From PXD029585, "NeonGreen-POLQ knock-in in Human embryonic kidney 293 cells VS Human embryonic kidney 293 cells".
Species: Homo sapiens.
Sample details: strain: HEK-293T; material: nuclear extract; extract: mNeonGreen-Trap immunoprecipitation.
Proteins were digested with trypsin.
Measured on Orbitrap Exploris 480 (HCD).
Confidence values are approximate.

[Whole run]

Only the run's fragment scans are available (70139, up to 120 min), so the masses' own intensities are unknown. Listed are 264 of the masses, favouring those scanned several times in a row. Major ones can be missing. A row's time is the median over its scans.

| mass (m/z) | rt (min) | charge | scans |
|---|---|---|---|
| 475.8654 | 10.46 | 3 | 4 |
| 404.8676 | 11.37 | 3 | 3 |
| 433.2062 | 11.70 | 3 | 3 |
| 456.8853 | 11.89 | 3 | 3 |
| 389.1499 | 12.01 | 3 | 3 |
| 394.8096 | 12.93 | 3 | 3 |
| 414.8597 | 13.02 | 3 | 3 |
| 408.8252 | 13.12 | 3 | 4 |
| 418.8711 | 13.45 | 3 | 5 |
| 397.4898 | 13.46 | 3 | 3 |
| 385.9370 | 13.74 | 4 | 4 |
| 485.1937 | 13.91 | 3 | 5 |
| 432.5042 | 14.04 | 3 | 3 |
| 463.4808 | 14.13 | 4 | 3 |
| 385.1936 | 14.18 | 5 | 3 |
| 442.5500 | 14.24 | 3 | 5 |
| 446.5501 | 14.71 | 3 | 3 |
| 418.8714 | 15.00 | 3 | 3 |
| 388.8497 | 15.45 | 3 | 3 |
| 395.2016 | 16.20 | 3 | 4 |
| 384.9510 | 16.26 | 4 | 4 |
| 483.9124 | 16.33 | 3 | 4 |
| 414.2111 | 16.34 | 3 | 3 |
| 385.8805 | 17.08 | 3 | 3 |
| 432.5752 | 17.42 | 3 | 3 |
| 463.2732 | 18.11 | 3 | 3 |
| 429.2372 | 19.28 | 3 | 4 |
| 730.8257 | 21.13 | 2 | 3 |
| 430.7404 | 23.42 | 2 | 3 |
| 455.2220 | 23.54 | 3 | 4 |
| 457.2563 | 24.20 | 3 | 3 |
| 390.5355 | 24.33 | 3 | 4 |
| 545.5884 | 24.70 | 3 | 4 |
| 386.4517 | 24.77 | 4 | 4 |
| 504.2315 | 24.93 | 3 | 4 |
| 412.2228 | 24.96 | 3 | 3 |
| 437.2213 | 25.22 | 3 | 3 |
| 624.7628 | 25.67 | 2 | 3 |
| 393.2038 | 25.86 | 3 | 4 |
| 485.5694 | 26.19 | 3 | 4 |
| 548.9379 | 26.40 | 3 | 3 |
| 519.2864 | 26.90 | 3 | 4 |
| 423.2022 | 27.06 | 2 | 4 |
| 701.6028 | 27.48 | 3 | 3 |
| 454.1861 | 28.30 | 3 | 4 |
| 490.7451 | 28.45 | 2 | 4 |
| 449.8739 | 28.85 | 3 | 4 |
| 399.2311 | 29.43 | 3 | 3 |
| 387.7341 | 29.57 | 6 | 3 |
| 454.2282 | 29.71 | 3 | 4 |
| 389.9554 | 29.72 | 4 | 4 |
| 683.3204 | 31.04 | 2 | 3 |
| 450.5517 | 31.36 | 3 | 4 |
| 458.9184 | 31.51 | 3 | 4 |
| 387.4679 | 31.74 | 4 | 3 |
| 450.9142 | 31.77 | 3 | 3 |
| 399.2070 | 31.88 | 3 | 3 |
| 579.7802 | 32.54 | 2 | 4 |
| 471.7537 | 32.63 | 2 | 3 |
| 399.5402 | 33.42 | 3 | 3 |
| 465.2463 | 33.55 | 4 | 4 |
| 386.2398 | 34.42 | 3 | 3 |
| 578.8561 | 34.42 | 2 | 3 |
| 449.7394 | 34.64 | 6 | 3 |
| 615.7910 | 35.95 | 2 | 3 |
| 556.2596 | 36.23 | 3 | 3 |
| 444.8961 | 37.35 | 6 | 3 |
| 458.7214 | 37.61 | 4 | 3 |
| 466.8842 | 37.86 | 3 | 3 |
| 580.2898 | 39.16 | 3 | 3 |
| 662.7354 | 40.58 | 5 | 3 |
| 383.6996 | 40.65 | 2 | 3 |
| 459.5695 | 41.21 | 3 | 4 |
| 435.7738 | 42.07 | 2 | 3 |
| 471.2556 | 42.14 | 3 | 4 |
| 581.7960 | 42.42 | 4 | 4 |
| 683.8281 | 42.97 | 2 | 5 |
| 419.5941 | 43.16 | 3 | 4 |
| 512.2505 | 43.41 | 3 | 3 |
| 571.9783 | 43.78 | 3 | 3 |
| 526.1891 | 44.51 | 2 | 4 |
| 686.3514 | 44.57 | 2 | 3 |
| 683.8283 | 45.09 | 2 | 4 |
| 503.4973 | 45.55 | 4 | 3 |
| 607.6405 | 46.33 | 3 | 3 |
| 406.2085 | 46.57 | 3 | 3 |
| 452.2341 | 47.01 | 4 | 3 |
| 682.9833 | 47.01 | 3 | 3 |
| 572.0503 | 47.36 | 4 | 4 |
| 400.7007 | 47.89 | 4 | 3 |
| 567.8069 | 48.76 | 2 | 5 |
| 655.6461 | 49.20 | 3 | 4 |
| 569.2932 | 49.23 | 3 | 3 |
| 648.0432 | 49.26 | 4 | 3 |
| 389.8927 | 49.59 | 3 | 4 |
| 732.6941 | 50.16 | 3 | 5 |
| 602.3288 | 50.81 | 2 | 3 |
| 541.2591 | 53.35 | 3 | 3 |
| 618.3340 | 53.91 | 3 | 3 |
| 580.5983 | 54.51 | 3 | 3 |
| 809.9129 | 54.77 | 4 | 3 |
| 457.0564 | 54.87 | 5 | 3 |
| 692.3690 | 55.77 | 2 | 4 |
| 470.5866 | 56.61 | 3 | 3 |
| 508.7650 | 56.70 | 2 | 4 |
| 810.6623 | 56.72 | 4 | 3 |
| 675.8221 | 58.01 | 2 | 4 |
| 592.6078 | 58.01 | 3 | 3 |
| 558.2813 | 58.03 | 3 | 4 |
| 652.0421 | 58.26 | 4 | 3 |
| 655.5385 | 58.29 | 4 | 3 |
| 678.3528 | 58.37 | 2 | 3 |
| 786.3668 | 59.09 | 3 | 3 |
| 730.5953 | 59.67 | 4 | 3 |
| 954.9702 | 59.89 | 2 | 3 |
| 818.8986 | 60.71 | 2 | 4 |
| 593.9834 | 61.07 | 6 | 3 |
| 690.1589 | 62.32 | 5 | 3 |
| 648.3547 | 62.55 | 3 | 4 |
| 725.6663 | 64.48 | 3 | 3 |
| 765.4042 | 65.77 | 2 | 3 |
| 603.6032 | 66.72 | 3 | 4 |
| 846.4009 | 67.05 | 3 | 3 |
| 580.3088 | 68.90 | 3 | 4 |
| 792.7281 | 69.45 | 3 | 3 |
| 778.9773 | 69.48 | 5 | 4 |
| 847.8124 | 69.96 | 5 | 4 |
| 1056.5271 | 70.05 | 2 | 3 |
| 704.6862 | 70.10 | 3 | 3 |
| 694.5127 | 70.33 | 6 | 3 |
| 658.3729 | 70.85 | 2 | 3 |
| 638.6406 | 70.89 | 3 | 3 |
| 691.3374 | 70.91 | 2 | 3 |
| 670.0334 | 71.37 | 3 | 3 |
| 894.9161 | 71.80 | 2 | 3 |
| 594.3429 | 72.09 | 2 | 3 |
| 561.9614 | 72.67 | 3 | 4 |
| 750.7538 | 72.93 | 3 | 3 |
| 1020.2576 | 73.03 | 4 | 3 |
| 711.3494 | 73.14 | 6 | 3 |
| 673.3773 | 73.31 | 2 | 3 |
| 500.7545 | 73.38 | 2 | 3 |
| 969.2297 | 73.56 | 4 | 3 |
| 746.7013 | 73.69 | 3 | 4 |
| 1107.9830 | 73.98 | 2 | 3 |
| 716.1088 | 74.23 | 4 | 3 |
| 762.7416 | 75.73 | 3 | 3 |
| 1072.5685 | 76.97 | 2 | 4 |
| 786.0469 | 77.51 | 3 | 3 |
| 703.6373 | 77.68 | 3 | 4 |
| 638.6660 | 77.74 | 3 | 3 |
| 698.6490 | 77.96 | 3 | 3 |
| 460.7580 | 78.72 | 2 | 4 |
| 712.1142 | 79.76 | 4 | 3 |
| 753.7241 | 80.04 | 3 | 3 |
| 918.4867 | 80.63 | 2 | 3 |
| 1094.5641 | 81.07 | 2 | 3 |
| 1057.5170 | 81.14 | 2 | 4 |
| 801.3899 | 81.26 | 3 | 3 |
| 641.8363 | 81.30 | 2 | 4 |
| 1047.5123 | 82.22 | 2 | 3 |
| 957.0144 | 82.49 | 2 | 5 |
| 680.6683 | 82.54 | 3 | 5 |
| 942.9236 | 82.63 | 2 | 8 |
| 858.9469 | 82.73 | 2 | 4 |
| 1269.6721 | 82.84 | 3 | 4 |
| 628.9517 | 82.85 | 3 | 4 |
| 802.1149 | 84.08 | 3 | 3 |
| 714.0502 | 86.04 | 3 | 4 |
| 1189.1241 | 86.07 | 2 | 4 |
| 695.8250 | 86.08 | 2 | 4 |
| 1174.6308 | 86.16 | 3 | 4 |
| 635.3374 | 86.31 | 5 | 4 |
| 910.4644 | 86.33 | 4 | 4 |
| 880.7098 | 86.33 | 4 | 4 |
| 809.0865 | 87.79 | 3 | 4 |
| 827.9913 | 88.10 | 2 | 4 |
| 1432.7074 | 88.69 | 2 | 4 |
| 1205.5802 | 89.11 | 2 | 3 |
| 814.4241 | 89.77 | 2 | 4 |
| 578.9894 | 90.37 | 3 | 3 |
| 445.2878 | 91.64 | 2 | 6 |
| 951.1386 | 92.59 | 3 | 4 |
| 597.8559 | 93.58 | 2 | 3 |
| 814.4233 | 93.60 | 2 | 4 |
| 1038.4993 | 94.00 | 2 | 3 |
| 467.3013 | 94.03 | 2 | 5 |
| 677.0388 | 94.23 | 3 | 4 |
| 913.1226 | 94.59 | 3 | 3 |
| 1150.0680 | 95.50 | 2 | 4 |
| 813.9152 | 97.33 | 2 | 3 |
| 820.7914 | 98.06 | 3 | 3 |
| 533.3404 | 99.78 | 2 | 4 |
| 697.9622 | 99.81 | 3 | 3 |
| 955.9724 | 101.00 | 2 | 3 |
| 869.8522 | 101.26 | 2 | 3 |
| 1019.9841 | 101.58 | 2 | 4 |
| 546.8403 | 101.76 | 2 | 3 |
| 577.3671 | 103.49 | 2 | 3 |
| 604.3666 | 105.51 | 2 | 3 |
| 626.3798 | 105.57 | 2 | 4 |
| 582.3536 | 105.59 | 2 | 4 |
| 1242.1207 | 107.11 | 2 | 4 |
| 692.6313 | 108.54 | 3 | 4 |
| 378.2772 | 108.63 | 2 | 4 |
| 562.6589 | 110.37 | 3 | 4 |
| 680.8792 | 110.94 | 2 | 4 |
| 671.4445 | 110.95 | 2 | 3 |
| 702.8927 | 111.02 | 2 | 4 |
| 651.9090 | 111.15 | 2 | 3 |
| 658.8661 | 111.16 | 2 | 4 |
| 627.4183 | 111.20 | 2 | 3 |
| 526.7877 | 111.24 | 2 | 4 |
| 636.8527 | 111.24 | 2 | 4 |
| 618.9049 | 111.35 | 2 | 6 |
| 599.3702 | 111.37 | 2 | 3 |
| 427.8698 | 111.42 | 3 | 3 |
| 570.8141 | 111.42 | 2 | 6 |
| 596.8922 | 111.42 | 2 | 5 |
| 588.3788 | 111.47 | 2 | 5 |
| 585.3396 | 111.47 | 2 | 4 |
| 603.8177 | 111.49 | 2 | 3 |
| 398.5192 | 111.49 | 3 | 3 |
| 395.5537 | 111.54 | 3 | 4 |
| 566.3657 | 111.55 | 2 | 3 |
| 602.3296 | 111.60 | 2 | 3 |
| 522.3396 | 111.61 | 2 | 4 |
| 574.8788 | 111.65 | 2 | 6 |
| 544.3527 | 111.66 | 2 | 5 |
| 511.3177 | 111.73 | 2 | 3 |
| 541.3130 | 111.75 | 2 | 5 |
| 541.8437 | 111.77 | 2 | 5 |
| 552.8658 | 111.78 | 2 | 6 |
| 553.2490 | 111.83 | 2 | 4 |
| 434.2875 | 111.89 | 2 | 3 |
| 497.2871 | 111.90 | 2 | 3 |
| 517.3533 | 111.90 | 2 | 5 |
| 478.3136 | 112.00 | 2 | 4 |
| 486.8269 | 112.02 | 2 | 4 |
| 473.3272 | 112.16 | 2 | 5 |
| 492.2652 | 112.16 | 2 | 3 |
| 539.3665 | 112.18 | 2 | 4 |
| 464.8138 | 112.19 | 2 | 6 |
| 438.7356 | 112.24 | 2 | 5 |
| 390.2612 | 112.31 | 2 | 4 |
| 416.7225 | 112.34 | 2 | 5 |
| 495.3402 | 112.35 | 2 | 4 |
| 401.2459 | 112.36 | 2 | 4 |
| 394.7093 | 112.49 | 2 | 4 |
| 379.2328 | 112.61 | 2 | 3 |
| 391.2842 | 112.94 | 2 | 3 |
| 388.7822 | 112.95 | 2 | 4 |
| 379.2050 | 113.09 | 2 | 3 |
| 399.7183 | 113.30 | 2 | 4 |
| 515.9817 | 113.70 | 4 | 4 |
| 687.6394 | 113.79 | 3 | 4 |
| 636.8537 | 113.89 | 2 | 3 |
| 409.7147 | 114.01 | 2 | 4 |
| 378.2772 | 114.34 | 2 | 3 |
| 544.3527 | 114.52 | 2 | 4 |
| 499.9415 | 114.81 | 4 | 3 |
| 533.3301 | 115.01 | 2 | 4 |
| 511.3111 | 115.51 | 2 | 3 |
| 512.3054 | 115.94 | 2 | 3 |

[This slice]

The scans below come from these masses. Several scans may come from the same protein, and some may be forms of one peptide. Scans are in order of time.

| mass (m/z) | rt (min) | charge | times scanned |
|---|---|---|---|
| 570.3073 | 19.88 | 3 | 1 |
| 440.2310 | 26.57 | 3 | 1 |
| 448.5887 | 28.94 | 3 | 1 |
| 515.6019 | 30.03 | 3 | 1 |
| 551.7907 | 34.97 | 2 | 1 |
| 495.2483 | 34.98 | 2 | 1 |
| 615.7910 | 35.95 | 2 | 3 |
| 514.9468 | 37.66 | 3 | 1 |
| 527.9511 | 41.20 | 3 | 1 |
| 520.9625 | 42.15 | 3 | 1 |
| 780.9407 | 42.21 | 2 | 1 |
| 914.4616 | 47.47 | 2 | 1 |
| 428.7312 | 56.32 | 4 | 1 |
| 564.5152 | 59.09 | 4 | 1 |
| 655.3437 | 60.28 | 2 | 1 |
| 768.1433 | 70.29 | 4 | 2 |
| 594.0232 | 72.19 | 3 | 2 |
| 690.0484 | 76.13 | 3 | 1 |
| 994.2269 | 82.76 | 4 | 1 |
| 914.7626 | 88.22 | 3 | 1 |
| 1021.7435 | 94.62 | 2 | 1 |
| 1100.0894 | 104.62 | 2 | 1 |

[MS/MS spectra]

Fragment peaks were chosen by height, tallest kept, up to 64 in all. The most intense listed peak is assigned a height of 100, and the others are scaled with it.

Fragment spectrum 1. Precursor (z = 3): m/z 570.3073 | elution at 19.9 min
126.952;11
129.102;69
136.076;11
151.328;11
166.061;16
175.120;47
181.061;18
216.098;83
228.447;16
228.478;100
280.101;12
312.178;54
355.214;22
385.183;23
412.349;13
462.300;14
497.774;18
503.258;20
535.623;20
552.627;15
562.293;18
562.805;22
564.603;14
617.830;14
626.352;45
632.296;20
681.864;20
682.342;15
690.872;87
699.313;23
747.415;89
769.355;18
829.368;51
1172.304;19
Peak assignments:
ion	m/z
y1	175.120
b2	216.098
y5^2	355.214
y8^2	497.774
y10-NH3^2	617.830
y10^2	626.352
y11-H2O^2	681.864
y11^2	690.872
y12^2	747.415
Interpretation: SQIEKEGVEHQLRR
Match confidence: 99%
Close rivals: nothing close
Protein: Aurora kinase B (AURKB, Q96GD4)

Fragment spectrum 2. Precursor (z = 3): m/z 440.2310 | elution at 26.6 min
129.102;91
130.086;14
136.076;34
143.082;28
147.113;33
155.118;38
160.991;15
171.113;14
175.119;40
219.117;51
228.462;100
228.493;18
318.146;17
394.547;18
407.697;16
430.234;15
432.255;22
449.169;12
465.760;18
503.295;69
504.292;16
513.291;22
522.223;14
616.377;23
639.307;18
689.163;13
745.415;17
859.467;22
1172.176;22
Peak assignments:
ion	m/z
y1	175.119
a2	219.117
b3	318.146
y7^2	430.234
y3	432.255
y8^2	465.760
y4	503.295
y5	616.377
b7-CH4SO	639.307
y6	745.415
y7	859.467
Interpretation: M(+15.99)VAAANEIAKER
Match confidence: 99%
Close rivals: nothing close
Protein: MAP7 domain-containing protein 3 (MAP7D3, Q8IWC1)

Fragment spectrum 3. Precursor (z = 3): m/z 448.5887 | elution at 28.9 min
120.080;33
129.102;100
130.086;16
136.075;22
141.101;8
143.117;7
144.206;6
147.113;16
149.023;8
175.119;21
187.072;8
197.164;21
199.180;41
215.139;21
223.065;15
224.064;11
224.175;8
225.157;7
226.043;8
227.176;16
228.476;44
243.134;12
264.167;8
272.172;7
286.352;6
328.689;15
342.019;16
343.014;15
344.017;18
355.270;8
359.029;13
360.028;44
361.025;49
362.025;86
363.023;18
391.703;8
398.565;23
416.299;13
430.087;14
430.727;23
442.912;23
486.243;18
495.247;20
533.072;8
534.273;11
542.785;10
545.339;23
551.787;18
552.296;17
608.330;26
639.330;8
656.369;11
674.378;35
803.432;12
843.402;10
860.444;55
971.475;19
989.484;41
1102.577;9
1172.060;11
Peak assignments:
ion	m/z
y1-H2O	129.102
y1-NH3	130.086
y1	147.113
b2-H2O	224.175
b2-NH3	225.157
y4-H2O^2	264.167
y5-H2O^2	328.689
b3	355.270
b7-NH3^2	391.703
y3	416.299
y7^2	430.727
precursor-NH3^3	442.912
y8-H2O^2	486.243
y8^2	495.247
b9-NH3^2	534.273
b9^2	542.785
y4	545.339
y9^2	551.787
y10^2	608.330
y5-H2O	656.369
y5	674.378
y6	803.432
y7	860.444
y8-H2O	971.475
y8	989.484
y9	1102.577
Interpretation: KLLEGEEERLK
Match confidence: 99%
Close rivals: nothing close
Protein: Lamin-B1 (LMNB1, P20700) (or a close relative)

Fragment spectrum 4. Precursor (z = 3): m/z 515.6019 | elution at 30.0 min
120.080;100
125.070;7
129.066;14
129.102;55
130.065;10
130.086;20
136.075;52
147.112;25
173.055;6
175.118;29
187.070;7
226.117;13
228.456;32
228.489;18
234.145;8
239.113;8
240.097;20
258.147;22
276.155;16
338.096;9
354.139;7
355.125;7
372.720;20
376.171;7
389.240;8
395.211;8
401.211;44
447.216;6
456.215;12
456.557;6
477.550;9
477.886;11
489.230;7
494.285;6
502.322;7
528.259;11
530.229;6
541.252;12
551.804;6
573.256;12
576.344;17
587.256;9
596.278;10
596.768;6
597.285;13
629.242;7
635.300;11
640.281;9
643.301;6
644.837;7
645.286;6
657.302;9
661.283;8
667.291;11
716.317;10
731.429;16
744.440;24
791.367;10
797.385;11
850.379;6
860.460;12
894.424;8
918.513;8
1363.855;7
Peak assignments:
ion	m/z
y1-H2O	129.102
y1-NH3	130.086
y1	147.112
b2-H2O	239.113
b2-NH3	240.097
y2-H2O	258.147
y2	276.155
b3-H2O	354.139
b3-NH3	355.125
y3	389.240
y4	502.322
y9^2	551.804
y11^2	644.837
y6	731.429
y7	860.460
Interpretation: QQDANKETQLLEK
Match confidence: 99%
Close rivals: nothing close
Protein: MAP7 domain-containing protein 3 (MAP7D3, Q8IWC1)

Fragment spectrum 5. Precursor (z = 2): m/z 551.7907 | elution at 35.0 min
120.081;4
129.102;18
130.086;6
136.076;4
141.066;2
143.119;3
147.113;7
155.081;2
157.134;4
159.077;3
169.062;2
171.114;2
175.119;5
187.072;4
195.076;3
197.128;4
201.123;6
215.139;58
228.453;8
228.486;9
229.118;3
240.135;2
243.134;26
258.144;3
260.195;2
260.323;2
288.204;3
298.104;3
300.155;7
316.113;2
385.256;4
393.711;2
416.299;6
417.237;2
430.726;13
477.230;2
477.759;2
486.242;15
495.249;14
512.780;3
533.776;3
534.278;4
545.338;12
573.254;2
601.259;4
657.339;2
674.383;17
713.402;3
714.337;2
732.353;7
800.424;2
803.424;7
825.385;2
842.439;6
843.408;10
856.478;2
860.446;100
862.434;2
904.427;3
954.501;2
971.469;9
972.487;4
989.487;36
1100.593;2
Compared with scan 3, the neutral mass is about 241.18 Da lighter. Recurring here: scan 3's y3, y4, y5, y6, y7, y7^2, y8 and y8^2.
Peak assignments:
ion	m/z
y1-H2O	129.102
y1-NH3	130.086
y1	147.113
int(EG-CO)	159.077
int(EG-H2O)	169.062
int(EG)	187.072
a2	215.139
b2	243.134
y2	260.195
int(EGE-H2O)	298.104
b3	300.155
int(EGE)	316.113
y3	416.299
y7^2	430.726
y8-H2O^2	486.242
y8^2	495.249
y4	545.338
y5	674.383
y6	803.424
y7-H2O	842.439
y7	860.446
y8-H2O	971.469
y8	989.487
Interpretation: LEGEEERLK
Match confidence: 99%
Close rivals: nothing close
Protein: Lamin-B1 (LMNB1, P20700) (or a close relative)

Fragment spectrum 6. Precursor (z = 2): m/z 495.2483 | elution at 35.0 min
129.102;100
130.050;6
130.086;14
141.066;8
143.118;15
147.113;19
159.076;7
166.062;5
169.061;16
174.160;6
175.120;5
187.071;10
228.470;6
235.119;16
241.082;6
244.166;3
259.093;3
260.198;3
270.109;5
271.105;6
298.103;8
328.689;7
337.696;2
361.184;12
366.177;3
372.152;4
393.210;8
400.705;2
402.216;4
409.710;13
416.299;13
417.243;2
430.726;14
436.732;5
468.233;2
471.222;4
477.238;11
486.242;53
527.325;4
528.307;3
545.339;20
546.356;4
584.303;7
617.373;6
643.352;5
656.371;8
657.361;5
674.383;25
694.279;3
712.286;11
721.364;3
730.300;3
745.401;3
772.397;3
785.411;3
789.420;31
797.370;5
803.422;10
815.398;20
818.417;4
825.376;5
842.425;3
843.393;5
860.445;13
Relative to scan 5, the neutral mass is about 113.08 Da lighter. The peaks in common include scan 5's y1, y2, y3, y4, y5, y6, y7 and y7^2. Shifted by that mass: that scan's b3 to 187.071 (b2 here).
Peak assignments:
ion	m/z
y1-H2O	129.102
y1-NH3	130.086
y1	147.113
a2	159.076
b2-H2O	169.061
b2	187.071
int(EE-H2O)	241.082
int(EE)	259.093
y2	260.198
b3-H2O	298.103
y5-H2O^2	328.689
y5^2	337.696
y6-H2O^2	393.210
y6^2	402.216
y3	416.299
y7^2	430.726
precursor-H2O^2	486.242
y4-H2O	527.325
y4-NH3	528.307
y4	545.339
y5-H2O	656.371
y5-NH3	657.361
y5	674.383
b6-H2O	712.286
b6	730.300
y6-H2O	785.411
y6	803.422
b7-H2O	825.376
y7-H2O	842.425
b7	843.393
y7	860.445
Interpretation: EGEEERLK
Match confidence: 99%
Close rivals: nothing close
Protein: Lamin-B1 (LMNB1, P20700) (or a close relative)

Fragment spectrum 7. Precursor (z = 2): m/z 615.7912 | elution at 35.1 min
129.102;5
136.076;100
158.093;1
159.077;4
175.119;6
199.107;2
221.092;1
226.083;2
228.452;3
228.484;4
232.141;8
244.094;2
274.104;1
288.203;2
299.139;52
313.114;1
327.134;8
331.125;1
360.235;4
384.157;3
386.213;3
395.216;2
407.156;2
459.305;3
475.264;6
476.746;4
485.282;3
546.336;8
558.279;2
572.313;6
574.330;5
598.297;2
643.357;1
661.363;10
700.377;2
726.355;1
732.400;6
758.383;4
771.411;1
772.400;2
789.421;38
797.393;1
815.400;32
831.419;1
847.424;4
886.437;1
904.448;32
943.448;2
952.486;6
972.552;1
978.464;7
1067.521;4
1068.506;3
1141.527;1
Peak assignments: no assignments
Interpretation: none found

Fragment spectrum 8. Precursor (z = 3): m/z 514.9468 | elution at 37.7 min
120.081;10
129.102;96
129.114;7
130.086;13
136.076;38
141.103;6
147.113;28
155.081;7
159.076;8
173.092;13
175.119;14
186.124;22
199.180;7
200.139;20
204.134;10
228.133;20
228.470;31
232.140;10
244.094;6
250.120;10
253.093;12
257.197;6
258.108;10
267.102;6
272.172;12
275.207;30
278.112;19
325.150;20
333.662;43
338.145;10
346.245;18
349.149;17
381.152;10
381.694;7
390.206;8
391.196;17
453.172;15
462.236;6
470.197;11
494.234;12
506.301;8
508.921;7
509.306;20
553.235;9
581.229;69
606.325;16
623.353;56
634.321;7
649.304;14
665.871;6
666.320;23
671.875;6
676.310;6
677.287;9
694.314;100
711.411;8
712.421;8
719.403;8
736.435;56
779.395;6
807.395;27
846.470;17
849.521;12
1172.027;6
Peak assignments:
ion	m/z
y1-H2O	129.102
y1-NH3	130.086
immonium Y	136.076
y1	147.113
a2	173.092
int(AK)	200.139
int(LN)	228.133
int(DQ)	244.094
int(NY-CO)	250.120
int(HD)	253.093
y2-H2O	257.197
y2	275.207
int(NY)	278.112
b3	338.145
y3	346.245
int(NYA)	349.149
int(HDQ)	381.152
int(LNY)	391.196
b4	453.172
int(LNYA)	462.236
int(HDQL)	494.234
y4	509.306
a5	553.235
b5	581.229
y5-NH3	606.325
y5	623.353
a6	666.320
y11^2	671.875
b6-H2O	676.310
b6-NH3	677.287
b6	694.314
y6-NH3	719.403
y6	736.435
b7	807.395
y7	849.521
Interpretation: AEHDQLLLNYAKK
Match confidence: 99%
Close rivals: nothing close
Protein: Lamin-B1 (LMNB1, P20700)

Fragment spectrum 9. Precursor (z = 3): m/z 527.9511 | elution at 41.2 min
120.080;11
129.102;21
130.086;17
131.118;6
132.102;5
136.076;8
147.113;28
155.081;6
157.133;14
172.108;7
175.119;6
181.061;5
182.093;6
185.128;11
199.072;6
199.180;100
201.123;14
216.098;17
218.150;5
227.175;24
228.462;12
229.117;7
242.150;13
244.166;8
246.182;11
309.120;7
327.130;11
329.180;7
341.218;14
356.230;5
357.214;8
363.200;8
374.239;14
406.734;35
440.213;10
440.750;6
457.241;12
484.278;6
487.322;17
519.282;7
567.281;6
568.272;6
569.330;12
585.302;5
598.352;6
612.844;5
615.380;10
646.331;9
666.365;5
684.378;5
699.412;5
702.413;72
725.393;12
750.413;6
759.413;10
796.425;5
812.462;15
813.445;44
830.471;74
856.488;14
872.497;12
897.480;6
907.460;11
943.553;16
Peak assignments:
ion	m/z
y1-H2O	129.102
y1-NH3	130.086
y1	147.113
a2	201.123
b2	229.117
y2	244.166
y3	341.218
y10^2	569.330
y11^2	612.844
Interpretation: VEESPLEKVETPPK
Match confidence: 90%
Close rivals: nothing close
Protein: MAP7 domain-containing protein 3 (MAP7D3, Q8IWC1)
Likely co-fragmented peptide: LLQSQLQVK (2+, m/z 528.82): b2 227.175, y2 246.182, y3 374.239, y4 487.322, y5 615.380, y6 702.413, y7 830.471, y8 943.553

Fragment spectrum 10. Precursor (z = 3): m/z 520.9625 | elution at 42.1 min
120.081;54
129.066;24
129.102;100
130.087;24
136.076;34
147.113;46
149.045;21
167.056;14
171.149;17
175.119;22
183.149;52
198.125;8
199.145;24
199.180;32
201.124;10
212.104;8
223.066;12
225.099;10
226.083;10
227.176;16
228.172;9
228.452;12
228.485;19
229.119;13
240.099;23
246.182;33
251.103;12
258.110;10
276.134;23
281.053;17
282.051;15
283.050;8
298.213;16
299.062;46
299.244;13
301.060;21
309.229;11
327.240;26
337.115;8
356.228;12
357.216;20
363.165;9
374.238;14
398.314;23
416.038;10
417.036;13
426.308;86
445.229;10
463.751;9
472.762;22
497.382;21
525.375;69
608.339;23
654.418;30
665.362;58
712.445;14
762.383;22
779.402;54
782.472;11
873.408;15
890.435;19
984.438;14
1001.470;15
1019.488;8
Peak assignments:
ion	m/z
immonium F	120.081
y1-H2O	129.102
y1-NH3	130.087
y1	147.113
int(VV-CO)	171.149
int(VV)	199.145
int(VE-CO)	201.124
b2	228.172
int(VE)	229.119
int(EQ-H2O)	240.099
y2	246.182
int(EQ)	258.110
int(FQ)	276.134
int(VVV)	298.213
a3	299.244
b3-H2O	309.229
b3	327.240
y3-H2O	356.228
y3-NH3	357.216
int(SFQ)	363.165
y3	374.238
a4	398.314
b4	426.308
y8-H2O^2	445.229
a5	497.382
b5	525.375
y5	608.339
b6	654.418
y6	665.362
y7-NH3	762.383
y7	779.402
b7	782.472
y8-NH3	890.435
y9-NH3	1019.488
Interpretation: KVVVVEQNGSFQVK
Match confidence: 99%
Close rivals: nothing close
Protein: Zinc finger protein 740 (ZNF740, Q8NDX6)

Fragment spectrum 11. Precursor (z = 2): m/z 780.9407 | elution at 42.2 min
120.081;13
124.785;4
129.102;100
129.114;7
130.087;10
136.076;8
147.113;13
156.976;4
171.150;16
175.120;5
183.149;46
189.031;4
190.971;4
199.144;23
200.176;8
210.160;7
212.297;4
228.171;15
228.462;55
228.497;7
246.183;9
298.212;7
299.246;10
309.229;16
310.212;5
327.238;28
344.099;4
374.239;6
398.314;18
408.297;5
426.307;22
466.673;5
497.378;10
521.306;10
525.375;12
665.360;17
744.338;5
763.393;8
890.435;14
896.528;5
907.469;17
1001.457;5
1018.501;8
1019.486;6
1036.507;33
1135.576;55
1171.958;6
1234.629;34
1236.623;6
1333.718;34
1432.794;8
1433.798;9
Same neutral mass as scan 10, in a different charge state and at about the same time. Recurring here: scan 10's b2, b3, b4, b5, y1, y2, y3 and y6.
Peak assignments:
ion	m/z
immonium F	120.081
y1-H2O	129.102
y1-NH3	130.087
y1	147.113
int(VV-CO)	171.150
int(VV)	199.144
a2	200.176
b2-H2O	210.160
b2	228.171
y2	246.183
int(VVV)	298.212
a3	299.246
b3-H2O	309.229
b3-NH3	310.212
b3	327.238
y3	374.239
a4	398.314
b4-H2O	408.297
b4	426.307
a5	497.378
y4	521.306
b5	525.375
y6	665.360
y8-NH3	890.435
b8	896.528
y8	907.469
y9-H2O	1018.501
y9-NH3	1019.486
y9	1036.507
y10	1135.576
y11	1234.629
y12	1333.718
y13	1432.794
y13+i	1433.798
Interpretation: KVVVVEQNGSFQVK
Match confidence: 99%
Close rivals: nothing close
Protein: Zinc finger protein 740 (ZNF740, Q8NDX6)

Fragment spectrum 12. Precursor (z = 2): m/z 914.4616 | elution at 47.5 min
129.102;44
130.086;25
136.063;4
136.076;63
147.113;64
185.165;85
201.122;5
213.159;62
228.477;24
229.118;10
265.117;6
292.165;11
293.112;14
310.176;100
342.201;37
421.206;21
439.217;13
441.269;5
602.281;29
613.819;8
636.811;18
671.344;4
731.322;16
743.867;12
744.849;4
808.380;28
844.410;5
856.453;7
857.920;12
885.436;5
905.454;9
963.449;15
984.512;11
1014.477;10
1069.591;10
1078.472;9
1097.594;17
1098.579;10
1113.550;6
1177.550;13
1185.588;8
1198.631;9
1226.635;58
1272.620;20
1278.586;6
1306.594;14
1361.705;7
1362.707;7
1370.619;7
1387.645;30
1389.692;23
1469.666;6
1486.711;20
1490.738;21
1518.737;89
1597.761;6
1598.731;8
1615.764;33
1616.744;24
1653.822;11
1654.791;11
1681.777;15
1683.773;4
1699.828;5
Peak assignments:
ion	m/z
y1-H2O	129.102
y1-NH3	130.086
immonium Y	136.076
y1	147.113
a2	185.165
int(VE-CO)	201.122
b2	213.159
int(VE)	229.118
int(EY-CO)	265.117
y2-H2O	292.165
int(EY)	293.112
y2	310.176
b3	342.201
y3-H2O	421.206
y3	439.217
b4	441.269
y4	602.281
b11^2	613.819
y10^2	636.811
y5	731.322
y12^2	743.867
y13^2	808.380
y6	844.410
b8	856.453
y14^2	857.920
precursor-H2O^2	905.454
b9	984.512
a10	1069.591
b10	1097.594
y9	1185.588
b11	1226.635
y10	1272.620
a12	1361.705
a12+i	1362.707
y11-NH3	1370.619
y11	1387.645
b12	1389.692
y12	1486.711
a13	1490.738
b13	1518.737
y13-H2O	1597.761
y13-NH3	1598.731
y13	1615.764
Interpretation: LVEVDSGRQIEYEYK
Match confidence: 99%
Close rivals: nothing close
Protein: Lamin-B1 (LMNB1, P20700)

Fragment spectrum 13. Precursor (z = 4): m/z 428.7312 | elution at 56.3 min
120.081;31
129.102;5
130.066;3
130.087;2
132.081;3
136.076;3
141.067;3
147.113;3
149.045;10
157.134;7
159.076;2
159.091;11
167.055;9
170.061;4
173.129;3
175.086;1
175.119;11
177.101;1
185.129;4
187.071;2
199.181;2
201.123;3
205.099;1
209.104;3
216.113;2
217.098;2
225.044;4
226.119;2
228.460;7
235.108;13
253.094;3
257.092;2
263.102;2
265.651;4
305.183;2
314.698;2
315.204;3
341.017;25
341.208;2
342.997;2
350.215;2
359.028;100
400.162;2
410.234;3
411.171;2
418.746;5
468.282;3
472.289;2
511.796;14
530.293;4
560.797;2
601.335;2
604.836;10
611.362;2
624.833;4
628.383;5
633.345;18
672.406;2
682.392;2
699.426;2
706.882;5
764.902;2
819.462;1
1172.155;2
Peak assignments:
ion	m/z
immonium F	120.081
a2	157.134
immonium W	159.091
y1	175.119
b2	185.129
y5^2	314.698
y6-H2O^2	341.208
y6^2	350.215
y7-NH3^2	410.234
y7^2	418.746
y8^2	468.282
y9^2	511.796
y10^2	604.836
y5-NH3	611.362
y11-NH3^2	624.833
y5	628.383
y11^2	633.345
y6	699.426
y12^2	706.882
y7-NH3	819.462
Interpretation: IADFGWSVHAPSLRR
Match confidence: 99%
Close rivals: nothing close
Protein: Aurora kinase B (AURKB, Q96GD4)

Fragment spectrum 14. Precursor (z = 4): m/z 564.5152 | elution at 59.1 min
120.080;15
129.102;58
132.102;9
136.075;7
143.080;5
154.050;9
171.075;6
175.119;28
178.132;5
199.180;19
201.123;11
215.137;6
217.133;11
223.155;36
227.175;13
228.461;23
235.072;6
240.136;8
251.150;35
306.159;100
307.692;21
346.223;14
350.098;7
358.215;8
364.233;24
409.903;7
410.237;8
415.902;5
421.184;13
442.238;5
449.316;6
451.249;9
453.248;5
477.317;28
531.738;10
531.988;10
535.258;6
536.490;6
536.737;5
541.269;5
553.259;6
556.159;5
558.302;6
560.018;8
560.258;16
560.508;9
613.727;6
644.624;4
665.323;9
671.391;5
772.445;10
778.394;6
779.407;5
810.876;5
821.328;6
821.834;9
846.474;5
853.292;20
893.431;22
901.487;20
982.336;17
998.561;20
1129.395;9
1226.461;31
Peak assignments:
ion	m/z
immonium F	120.080
y1	175.119
int(IL-CO)	199.180
a2	223.155
int(IL)	227.175
b2	251.150
b5^2	307.692
b3-H2O	346.223
b6^2	358.215
b3	364.233
b8-H2O^2	442.238
b8^2	451.249
b4	477.317
precursor-NH3^4	560.258
precursor-NH3^4+i	560.508
b7	772.445
y7	853.292
b8	901.487
y8	982.336
y10	1226.461
Interpretation: HILIHTGEKPFECD(-18.01)ICDM(+15.99)R
Match confidence: 45%
Close rivals: HILIHTGEKPFECDICD(-18.01)M(+15.99)R, probability 40%; other, probability 15%
Same sequence; the site is what is uncertain.
Protein: Zinc finger protein 740 (ZNF740, Q8NDX6)

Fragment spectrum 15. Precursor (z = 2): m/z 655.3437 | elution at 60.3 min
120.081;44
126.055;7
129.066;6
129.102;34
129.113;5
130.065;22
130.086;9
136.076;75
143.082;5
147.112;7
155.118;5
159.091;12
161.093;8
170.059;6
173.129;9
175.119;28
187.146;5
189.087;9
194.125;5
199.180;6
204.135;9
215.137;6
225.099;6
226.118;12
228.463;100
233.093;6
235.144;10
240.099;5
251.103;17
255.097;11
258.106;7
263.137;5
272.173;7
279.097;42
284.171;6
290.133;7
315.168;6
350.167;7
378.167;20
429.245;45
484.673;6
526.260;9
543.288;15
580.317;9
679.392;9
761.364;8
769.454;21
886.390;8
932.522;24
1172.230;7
Peak assignments:
ion	m/z
y1-H2O	129.102
y1-NH3	130.086
immonium Y	136.076
y1	147.112
y2	204.135
int(PQ)	226.118
int(VY-CO)	235.144
a2	251.103
int(VY)	263.137
b2	279.097
y3-NH3	315.168
a3	350.167
b3	378.167
y4	429.245
y5-NH3	526.260
y5	543.288
y7	769.454
y8	932.522
Interpretation: YDVYLINPQGK
Match confidence: 99%
Close rivals: nothing close
Protein: Methyl-CpG-binding protein 2 (MECP2, P51608)

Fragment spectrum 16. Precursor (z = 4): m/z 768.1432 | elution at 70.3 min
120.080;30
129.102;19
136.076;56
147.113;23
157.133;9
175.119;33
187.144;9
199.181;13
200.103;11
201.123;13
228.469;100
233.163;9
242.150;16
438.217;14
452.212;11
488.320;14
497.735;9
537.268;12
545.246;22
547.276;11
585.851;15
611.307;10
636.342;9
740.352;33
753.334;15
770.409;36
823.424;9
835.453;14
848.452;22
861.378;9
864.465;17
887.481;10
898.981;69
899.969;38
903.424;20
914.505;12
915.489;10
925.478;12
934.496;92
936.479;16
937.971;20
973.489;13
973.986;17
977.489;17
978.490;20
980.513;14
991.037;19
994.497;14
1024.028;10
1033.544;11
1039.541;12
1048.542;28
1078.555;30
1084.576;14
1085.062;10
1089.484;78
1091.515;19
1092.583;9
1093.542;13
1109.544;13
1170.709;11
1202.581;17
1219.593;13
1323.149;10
Peak assignments: no assignments
Interpretation: no confident match

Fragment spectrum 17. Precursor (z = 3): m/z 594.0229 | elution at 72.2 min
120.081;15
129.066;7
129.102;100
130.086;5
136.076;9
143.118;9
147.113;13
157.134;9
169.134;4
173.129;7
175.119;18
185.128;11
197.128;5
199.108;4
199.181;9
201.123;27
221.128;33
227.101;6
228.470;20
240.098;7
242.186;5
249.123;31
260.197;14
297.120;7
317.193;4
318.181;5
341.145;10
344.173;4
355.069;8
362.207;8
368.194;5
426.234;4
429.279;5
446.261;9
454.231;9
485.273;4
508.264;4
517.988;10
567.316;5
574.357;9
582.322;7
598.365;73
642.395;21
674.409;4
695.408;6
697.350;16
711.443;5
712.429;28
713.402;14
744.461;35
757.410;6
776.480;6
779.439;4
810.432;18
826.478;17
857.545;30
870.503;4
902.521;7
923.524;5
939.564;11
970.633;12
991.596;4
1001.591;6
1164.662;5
Peak assignments:
ion	m/z
y1-H2O	129.102
y1-NH3	130.086
y1	147.113
a2	201.123
y2-H2O	242.186
y2	260.197
int(PEN)	341.145
y8^2	429.279
y4	446.261
int(PENL)	454.231
y14^3	517.988
int(PENLL)	567.316
y5	574.357
b6	697.350
y13^2	712.429
y7	744.461
y14^2	776.480
b7	810.432
y8	857.545
b8	923.524
y9	970.633
Interpretation: DIKPENLLLGLKGELK
Match confidence: 99%
Close rivals: nothing close
Protein: Aurora kinase B (AURKB, Q96GD4)

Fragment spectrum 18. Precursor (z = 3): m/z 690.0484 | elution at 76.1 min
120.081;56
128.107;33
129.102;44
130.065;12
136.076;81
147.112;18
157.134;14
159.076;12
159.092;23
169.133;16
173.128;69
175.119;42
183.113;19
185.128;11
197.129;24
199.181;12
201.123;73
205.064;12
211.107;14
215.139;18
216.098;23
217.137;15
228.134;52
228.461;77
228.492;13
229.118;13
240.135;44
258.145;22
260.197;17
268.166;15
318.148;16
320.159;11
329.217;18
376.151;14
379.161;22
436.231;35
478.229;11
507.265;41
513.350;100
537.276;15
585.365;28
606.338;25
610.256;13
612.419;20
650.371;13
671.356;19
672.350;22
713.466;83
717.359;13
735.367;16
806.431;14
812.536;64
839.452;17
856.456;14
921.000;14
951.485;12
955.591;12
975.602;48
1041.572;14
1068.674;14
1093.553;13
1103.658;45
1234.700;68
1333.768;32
Peak assignments:
ion	m/z
y1-H2O	129.102
immonium Y	136.076
y1	147.112
int(TG)	159.076
int(VP-CO)	169.133
a2	173.128
b2-H2O	183.113
int(VP)	197.129
b2	201.123
int(TN)	216.098
b3-H2O	240.135
b3	258.145
int(TNY)	379.161
int(VTNY)	478.229
y4	513.350
y5	612.419
y6	713.466
b7-H2O	717.359
b7	735.367
y7	812.536
y14^2	856.456
y8	975.602
y9	1103.658
y10	1234.700
y11	1333.768
Interpretation: VTGVTNYVMQYVTVPLRK
Match confidence: 99%
Close rivals: nothing close
Protein: MAP7 domain-containing protein 3 (MAP7D3, Q8IWC1)

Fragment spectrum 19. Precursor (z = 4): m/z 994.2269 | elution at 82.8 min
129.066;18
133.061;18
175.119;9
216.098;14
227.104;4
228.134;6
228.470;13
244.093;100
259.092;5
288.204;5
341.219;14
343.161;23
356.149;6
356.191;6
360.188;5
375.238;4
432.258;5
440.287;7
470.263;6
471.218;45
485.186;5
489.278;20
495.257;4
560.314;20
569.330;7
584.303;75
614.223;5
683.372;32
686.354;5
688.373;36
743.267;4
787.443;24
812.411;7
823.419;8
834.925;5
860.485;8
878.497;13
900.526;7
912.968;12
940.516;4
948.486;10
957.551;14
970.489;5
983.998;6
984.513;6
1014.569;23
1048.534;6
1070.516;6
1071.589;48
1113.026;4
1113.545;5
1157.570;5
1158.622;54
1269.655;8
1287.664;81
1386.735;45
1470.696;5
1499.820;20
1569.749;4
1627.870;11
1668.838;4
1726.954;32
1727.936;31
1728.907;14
Peak assignments:
ion	m/z
y1	175.119
y3-NH3	356.191
y6	686.354
y7	823.419
y14^2	834.925
b8-H2O	860.485
b8	878.497
y16^2	912.968
y17^2	948.486
b9-H2O	957.551
y8	970.489
y18^2	983.998
y19^2	1048.534
y28^3	1070.516
y12	1470.696
y13	1569.749
y14	1668.838
Interpretation: STVFKTTIPEEEEEEEEAAGVVVEEELFHQQGTPR
Match confidence: 90%
Close rivals: nothing close
Protein: Lamin-B1 (LMNB1, P20700)

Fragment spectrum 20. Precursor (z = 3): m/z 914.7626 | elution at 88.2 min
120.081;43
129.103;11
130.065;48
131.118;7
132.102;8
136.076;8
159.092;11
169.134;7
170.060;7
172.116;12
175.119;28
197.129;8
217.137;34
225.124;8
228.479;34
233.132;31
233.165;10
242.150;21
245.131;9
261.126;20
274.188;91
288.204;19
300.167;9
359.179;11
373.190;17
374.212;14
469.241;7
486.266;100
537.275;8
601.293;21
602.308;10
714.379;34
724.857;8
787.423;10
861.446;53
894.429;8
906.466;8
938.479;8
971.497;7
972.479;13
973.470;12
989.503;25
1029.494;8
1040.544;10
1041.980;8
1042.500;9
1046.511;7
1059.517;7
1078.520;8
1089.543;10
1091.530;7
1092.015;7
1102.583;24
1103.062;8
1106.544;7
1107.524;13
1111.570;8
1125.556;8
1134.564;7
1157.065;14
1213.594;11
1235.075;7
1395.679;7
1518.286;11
Peak assignments:
ion	m/z
immonium Y	136.076
y1	175.119
y2	288.204
y12-H2O^2	714.379
y6	787.423
y9	1089.543
Interpretation: VAETDYEMETQRISSSQQHPHLR
Match confidence: 20%
Close rivals: QVMVGSFPGSGLSM(+15.99)AGSESQLRGGGDGR selected as M+2, probability 20%; QVMVGSFPGSGLSM(+15.99)AGSESQ(+0.98)LRGGGDGR selected as M+1, probability 5%; other, probability 55%

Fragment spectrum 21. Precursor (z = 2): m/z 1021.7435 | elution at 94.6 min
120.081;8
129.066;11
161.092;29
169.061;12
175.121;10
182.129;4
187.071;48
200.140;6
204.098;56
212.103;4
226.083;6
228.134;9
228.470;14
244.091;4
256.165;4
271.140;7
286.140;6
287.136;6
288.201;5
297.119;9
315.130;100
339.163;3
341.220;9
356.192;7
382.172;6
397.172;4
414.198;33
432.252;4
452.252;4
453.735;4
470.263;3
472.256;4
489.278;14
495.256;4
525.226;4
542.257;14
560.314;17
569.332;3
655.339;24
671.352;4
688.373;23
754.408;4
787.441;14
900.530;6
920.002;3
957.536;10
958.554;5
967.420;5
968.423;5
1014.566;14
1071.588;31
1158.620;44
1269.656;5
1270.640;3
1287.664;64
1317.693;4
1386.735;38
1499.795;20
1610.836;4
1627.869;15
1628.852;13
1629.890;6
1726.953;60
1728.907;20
Peak assignments: no assignments
Interpretation: no confident match

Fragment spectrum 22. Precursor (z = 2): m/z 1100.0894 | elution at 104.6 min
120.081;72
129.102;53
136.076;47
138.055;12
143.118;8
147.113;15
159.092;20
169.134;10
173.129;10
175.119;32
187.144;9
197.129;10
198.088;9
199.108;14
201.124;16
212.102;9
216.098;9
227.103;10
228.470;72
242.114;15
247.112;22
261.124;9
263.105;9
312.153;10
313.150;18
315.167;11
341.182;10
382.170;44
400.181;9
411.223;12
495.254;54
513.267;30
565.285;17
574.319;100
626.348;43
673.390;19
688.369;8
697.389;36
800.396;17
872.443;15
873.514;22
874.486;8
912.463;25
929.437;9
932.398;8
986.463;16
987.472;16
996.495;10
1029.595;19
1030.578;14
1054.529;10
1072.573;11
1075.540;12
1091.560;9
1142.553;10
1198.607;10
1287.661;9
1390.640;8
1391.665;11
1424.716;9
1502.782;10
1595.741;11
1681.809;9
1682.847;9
Peak assignments:
ion	m/z
y1-H2O	129.102
y1	147.113
b2	242.114
b3	313.150
int(AGVS)	315.167
int(PTAA)	341.182
b4-H2O	382.170
b4	400.181
b5-H2O	495.254
b5	513.267
y6	574.319
b6	626.348
y7	673.390
b7	697.389
b8	800.396
y9	873.514
b9	929.437
b10	986.463
b10+i	987.472
y11	1029.595
y16	1502.782
Interpretation: (+42.01)-AQASLLACEGLAGVSLVPTAASK
Match confidence: 99%
Close rivals: nothing close
Protein: Zinc finger protein 740 (ZNF740, Q8NDX6)

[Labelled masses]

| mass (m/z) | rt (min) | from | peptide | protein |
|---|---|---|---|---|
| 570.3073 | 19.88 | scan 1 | SQIEKEGVEHQLRR | AURKB |
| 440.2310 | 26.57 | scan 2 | M(+15.99)VAAANEIAKER | MAP7D3 |
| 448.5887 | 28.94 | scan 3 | KLLEGEEERLK | LMNB1 (or a close relative) |
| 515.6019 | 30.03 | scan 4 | QQDANKETQLLEK | MAP7D3 |
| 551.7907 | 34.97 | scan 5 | LEGEEERLK | LMNB1 (or a close relative) |
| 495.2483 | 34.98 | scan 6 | EGEEERLK | LMNB1 (or a close relative) |
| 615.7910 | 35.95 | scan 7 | unlabelled | - |
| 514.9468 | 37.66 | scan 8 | AEHDQLLLNYAKK | LMNB1 |
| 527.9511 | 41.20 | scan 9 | VEESPLEKVETPPK | MAP7D3 |
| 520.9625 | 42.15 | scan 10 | KVVVVEQNGSFQVK | ZNF740 |
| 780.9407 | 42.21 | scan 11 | KVVVVEQNGSFQVK | ZNF740 |
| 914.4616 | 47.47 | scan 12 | LVEVDSGRQIEYEYK | LMNB1 |
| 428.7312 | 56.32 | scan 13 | IADFGWSVHAPSLRR | AURKB |
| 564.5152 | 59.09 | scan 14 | HILIHTGEKPFECD(-18.01)ICDM(+15.99)R (site uncertain) | ZNF740 |
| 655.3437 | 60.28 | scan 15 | YDVYLINPQGK | MECP2 |
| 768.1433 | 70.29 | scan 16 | unlabelled | - |
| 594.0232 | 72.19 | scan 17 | DIKPENLLLGLKGELK | AURKB |
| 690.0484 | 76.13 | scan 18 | VTGVTNYVMQYVTVPLRK | MAP7D3 |
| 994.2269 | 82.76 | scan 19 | STVFKTTIPEEEEEEEEAAGVVVEEELFHQQGTPR | LMNB1 |
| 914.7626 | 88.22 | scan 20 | VAETDYEMETQRISSSQQHPHLR (only a guess) | - |
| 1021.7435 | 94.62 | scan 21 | unlabelled | - |
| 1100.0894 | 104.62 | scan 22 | (+42.01)-AQASLLACEGLAGVSLVPTAASK | ZNF740 |

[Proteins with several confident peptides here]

- Scans 1, 13 and 17: 3 peptides of Aurora kinase B (AURKB, Q96GD4). These scans cover residues 111-124 and 200-230 of its 344 residues.
- Scans 2, 4, 9 and 18: 4 peptides of MAP7 domain-containing protein 3 (MAP7D3, Q8IWC1). These scans cover residues 23-34, 82-94, 246-263 and 287-300 of its 876 residues.
- Scans 3, 5, 6, 8, 12 and 19: 6 peptides of Lamin-B1 (LMNB1, P20700). These scans cover residues 112-124, 227-241, 379-389 and 543-577 of its 586 residues. 3 of the peptides could also come from a close relative.
- Scans 10, 11, 14 and 22: 3 peptides of Zinc finger protein 740 (ZNF740, Q8NDX6). These scans cover residues 2-24, 83-96 and 119-137 of its 193 residues.